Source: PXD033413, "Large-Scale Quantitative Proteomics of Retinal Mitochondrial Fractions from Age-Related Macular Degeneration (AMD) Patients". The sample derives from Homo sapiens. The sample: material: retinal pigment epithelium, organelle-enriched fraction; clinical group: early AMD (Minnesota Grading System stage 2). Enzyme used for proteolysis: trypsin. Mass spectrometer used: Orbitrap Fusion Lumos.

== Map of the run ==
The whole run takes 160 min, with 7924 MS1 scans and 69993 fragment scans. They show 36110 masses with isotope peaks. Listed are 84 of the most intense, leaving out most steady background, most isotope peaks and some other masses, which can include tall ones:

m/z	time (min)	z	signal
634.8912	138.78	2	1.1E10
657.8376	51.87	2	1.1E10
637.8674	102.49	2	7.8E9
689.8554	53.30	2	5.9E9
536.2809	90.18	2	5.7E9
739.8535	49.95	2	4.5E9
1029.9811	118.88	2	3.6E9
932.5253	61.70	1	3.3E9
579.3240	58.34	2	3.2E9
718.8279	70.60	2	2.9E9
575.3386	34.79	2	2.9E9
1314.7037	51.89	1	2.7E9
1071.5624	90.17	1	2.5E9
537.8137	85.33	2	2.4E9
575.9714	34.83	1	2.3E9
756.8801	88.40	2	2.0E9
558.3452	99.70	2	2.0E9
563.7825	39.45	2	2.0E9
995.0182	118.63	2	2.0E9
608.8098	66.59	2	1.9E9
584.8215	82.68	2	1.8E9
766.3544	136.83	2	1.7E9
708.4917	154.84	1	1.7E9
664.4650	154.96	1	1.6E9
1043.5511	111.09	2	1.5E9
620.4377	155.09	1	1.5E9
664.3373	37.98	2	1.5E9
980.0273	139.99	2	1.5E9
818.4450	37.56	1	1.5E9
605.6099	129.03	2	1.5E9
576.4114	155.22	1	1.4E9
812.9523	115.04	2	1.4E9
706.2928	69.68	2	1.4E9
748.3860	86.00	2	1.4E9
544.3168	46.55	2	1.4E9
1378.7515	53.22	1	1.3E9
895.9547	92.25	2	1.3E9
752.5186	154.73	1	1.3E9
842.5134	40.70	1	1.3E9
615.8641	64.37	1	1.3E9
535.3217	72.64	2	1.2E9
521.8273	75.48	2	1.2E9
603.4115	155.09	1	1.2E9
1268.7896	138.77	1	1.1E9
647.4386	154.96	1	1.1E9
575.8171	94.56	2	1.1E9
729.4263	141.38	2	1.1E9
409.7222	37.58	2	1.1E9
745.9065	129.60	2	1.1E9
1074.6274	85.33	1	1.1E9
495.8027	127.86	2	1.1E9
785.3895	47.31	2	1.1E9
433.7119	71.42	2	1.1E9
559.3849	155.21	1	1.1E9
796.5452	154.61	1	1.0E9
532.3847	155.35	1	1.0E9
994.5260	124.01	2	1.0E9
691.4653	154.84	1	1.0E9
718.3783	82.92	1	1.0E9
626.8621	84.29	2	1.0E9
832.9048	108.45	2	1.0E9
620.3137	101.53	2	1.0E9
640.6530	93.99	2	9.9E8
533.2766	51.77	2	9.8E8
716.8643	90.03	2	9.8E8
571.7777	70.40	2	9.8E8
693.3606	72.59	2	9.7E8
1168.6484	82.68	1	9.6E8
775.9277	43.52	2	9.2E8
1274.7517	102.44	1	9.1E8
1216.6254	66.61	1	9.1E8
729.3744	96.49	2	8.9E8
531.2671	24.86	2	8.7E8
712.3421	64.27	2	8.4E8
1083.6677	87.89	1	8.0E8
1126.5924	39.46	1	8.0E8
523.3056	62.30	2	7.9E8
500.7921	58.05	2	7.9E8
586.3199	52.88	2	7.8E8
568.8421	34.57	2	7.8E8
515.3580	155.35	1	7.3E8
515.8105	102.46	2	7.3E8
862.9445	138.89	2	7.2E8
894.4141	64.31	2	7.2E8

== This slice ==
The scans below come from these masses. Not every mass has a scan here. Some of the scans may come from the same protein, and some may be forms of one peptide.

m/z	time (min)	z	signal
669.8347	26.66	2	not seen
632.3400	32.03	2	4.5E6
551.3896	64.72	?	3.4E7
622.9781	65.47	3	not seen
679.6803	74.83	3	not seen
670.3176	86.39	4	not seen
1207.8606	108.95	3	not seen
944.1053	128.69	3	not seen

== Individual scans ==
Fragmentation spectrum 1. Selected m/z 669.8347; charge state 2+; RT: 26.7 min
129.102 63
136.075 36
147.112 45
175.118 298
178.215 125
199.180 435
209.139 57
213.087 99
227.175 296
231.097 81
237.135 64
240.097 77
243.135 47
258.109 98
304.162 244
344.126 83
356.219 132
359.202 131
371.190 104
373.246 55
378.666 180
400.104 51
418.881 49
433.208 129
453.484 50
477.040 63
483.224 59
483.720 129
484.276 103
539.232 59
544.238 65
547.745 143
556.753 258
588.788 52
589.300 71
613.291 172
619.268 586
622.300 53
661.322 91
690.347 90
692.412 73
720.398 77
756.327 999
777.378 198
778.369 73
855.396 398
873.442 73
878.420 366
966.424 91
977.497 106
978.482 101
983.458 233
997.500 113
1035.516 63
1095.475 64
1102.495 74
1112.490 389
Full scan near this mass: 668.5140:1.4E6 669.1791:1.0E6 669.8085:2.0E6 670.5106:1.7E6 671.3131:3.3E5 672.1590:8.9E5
Interpreted peaks:
756.327	y6
619.268	y5
199.180	a2
855.396	y7
1112.490	y9
175.118	y1
227.175	b2
556.753	y9++
304.162	y2
983.458	y8
378.666	y6++
613.291	y10++
547.745	y9-H2O++
356.219	b3
433.208	y3
483.720	y8-NH3++
371.190	internal LEQ
484.276	b4
258.109	internal EQ
661.322	parent-NH3++
966.424	y8-NH3
720.398	b6
240.097	internal EQ-H2O
692.412	a6
544.238	y4-H2O
1095.475	y9-NH3
237.135	internal VH
1035.516	b9
483.224	y8-H2O++
209.139	internal VH-CO
243.135	internal LE
Peptide call: LLEQVHGEEER
Match probability: 99%
Other candidates: none

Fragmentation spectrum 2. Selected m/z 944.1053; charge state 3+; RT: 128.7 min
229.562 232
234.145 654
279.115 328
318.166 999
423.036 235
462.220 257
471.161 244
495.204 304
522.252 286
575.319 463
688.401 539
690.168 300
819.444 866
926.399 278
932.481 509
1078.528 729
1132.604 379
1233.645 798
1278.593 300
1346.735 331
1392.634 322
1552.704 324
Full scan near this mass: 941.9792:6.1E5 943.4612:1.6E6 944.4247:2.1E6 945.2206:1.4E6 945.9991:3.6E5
Interpreted peaks:
819.444	y7
1078.528	y9
234.145	y2
688.401	y6
575.319	y5
1552.704	b14
1392.634	y12
1278.593	y11
Peptide call: GSEYLLEQSSLAC[Carbamidomethyl]NAEC[Carbamidomethyl]VMLQNVSK
Match probability: 90%
Other candidates: none
Probably mixed in: LENWITSLAESQLQTR, 2+, precursor 944.99. Ions: y8 932.481, y10 1132.604, y11 1233.645, y12 1346.735

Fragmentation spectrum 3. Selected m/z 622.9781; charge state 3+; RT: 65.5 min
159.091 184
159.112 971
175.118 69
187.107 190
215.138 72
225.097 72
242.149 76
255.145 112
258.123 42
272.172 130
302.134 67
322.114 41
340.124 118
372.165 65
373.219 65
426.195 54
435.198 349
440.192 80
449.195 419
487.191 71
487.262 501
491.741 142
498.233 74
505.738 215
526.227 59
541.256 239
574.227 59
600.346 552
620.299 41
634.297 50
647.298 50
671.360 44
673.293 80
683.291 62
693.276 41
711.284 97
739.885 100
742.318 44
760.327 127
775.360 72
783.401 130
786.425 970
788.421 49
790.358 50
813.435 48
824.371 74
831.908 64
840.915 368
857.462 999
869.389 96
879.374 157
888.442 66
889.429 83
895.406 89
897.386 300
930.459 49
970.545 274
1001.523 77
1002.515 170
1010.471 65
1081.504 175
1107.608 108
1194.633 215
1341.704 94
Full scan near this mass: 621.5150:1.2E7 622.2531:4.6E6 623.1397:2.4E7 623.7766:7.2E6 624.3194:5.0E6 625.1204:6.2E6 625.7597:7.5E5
Interpreted peaks:
857.462	y7
159.112	a2
786.425	y6
600.346	y5
487.262	y4
449.195	b8++
840.915	y14++
897.386	b8
970.545	y8
541.256	b10++
505.738	b9++
1194.633	y10
187.107	b2
159.091	imm. W
1081.504	b10
879.374	b8-H2O
272.172	y2
783.401	y13++
760.327	b7
340.124	internal DSH
255.145	y2-NH3
1107.608	y9
739.885	y12++
869.389	a8
1341.704	y11
440.192	b8-H2O++
673.293	b6
498.233	a5
225.097	internal SH
487.191	internal DSHF
175.118	y1
302.134	b3
1010.471	b9
373.219	y3
372.165	internal SHF
831.908	y14-H2O++
526.227	b5
634.297	b11++
742.318	b7-H2O
671.360	y11++
258.123	internal AW
322.114	internal DSH-H2O
Peptide call: SVDSHFSHLAWINTPR
Match probability: 99%
Other candidates: none

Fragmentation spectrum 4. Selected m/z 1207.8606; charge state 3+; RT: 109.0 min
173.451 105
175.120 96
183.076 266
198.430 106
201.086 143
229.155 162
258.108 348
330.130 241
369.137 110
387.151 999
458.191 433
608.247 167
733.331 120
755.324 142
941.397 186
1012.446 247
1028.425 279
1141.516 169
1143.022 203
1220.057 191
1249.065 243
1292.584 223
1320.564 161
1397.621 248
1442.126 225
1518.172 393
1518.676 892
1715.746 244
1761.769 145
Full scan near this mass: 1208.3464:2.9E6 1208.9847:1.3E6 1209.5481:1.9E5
Interpreted peaks:
387.151	b4
1518.676	y30++ iso1
458.191	b5
1518.172	y30++
258.108	internal AEG
1028.425	y8
183.076	b2-H2O
1397.621	y12
1715.746	b35-NH3++
330.130	b3
1143.022	y20++
1220.057	y22++
941.397	y7
1141.516	y9
608.247	y5
1320.564	y25++
201.086	b2
755.324	y6
369.137	b4-H2O
175.120	y1
Peptide call: [Acetyl]-SAEGAEPGPGSGSGPGPGPLC[Carbamidomethyl]PEHGQALSWFC[Carbamidomethyl]GSER
Match probability: 90%
Other candidates: none

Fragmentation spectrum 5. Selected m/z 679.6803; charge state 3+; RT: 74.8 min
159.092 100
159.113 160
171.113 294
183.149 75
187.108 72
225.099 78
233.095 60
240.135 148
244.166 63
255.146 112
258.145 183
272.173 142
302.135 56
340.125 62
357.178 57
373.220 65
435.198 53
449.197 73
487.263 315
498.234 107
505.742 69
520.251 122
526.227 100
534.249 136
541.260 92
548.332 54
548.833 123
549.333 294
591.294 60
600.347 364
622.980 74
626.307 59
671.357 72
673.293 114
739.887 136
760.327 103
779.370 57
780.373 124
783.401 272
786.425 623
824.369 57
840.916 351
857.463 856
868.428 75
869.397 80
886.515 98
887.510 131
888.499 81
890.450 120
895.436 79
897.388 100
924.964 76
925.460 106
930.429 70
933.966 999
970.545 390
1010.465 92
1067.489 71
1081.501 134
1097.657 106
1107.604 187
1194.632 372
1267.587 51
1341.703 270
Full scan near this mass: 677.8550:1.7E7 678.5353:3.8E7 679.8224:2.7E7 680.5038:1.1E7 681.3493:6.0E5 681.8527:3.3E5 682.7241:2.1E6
Compared with scan 3, the neutral mass is about 170.11 Da heavier. Recurring here: scan 3's y8, y9, y10, y11, y11++, y12++, y13++ and y14++. Shifted by that mass, divided by the ion's charge: that scan's b7 to 930.429 (b9 here), b8 to 1067.489 (b10 here), b8++ to 534.249 (b10++ here), b10++ to 626.307 (b12++ here).
Interpreted peaks:
933.966	y16++
857.463	y7
786.425	y6
970.545	y8
1194.632	y10
600.347	y5
840.916	y14++
487.263	y4
171.113	b2
783.401	y13++
1341.703	y11
1107.604	y9
258.145	b3
159.113	internal VS-CO
240.135	b3-H2O
272.173	y2
534.249	b10++
739.887	y12++
890.450	y15++
255.146	y2-NH3
925.460	y16-NH3++
159.092	imm. W
541.260	b6-H2O
225.099	internal SH
924.964	y16-H2O++
622.980	y16+++
671.357	y11++
187.108	internal VS
1067.489	b10
930.429	b9
373.220	y3
340.125	internal DSH
626.307	b12++
302.135	internal SVD
Peptide call: AVSVDSHFSHLAWINTPR
Match probability: 99%
Other candidates: none

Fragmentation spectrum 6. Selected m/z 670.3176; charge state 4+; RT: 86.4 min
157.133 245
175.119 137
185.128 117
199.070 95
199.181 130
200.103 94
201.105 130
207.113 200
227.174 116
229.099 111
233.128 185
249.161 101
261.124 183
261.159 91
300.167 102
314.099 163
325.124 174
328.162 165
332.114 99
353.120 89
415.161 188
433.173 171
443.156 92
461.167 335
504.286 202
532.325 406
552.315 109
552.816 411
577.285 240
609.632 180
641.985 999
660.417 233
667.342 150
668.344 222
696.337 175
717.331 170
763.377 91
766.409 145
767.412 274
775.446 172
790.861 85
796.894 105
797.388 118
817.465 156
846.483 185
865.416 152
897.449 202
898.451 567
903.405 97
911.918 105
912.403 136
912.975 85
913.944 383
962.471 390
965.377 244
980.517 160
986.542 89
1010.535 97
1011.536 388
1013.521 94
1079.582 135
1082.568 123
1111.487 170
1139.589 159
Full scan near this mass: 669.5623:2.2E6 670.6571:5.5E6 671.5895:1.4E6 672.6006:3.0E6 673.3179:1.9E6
Interpreted peaks:
641.985	y17+++
532.325	y4
962.471	y17++
913.944	y16++
461.167	b4-H2O
577.285	y15+++
660.417	y5
846.483	y7
609.632	y16+++
696.337	y18+++
775.446	y6
314.099	b3-H2O
865.416	y15++
175.119	y1
797.388	y14++ iso1
796.894	y14++
Peptide call: EDSFLYPPHSC[Carbamidomethyl]EEAGLADKPLFR
Match probability: 99%
Other candidates: none
Probably mixed in: GAAGALMVYDITR, 2+, precursor 669.35. Ions: b3 200.103, b5 328.162, y5 667.342, y6 766.409, y7 897.449, y8 1010.535

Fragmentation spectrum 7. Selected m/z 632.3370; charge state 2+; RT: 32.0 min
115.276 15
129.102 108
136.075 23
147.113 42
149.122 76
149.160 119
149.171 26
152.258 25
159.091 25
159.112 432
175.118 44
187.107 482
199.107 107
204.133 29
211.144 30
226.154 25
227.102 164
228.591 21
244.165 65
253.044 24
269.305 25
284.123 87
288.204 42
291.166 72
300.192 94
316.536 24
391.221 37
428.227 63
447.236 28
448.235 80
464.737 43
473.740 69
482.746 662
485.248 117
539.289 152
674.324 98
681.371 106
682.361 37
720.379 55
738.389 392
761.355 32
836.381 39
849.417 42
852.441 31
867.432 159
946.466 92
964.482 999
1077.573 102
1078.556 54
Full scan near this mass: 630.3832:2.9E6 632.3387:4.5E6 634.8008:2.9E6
Interpreted peaks:
964.482	y10
482.746	y10++
187.107	b2
159.112	a2
738.389	y8
227.102	internal PE
867.432	y9
539.289	y11++
485.248	y5
129.102	y1-H2O
199.107	internal PE-CO
681.371	y7
1077.573	y11
300.192	b3
946.466	y10-H2O
284.123	internal PEG
291.166	y3
473.740	y10-H2O++
428.227	y4
720.379	y8-H2O
849.417	y9-H2O
147.113	y1
211.144	internal LP
204.133	y2
Peptide call: SVLPEGPVGHSGK
Match probability: 99%
Other candidates: none

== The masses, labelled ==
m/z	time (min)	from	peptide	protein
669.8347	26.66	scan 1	LLEQVHGEEER	BSPRY
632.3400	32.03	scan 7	SVLPEGPVGHSGK	MPDZ
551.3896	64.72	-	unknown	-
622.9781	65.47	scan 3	SVDSHFSHLAWINTPR	PRDX3
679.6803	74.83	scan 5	AVSVDSHFSHLAWINTPR	PRDX3
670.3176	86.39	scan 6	EDSFLYPPHSC[Carbamidomethyl]EEAGLADKPLFR	MPDZ
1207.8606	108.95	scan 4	[Acetyl]-SAEGAEPGPGSGSGPGPGPLC[Carbamidomethyl]PEHGQALSWFC[Carbamidomethyl]GSER	BSPRY
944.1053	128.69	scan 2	GSEYLLEQSSLAC[Carbamidomethyl]NAEC[Carbamidomethyl]VMLQNVSK	MPDZ

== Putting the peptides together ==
- Scans 1 and 4: 2 peptides of B box and SPRY domain-containing protein (BSPRY, Q5W0U4). These scans cover residues 2-37 and 128-138 of its 402 residues.
- Scans 2, 6 and 7: 3 peptides of Multiple PDZ domain protein (MPDZ, O75970). These scans cover residues 580-592, 800-822 and 978-1002 of its 2070 residues.
- Scans 3 and 5: 2 peptides of Thioredoxin-dependent peroxide reductase, mitochondrial (PRDX3, P30048). These scans cover residues 131-148 of its 256 residues.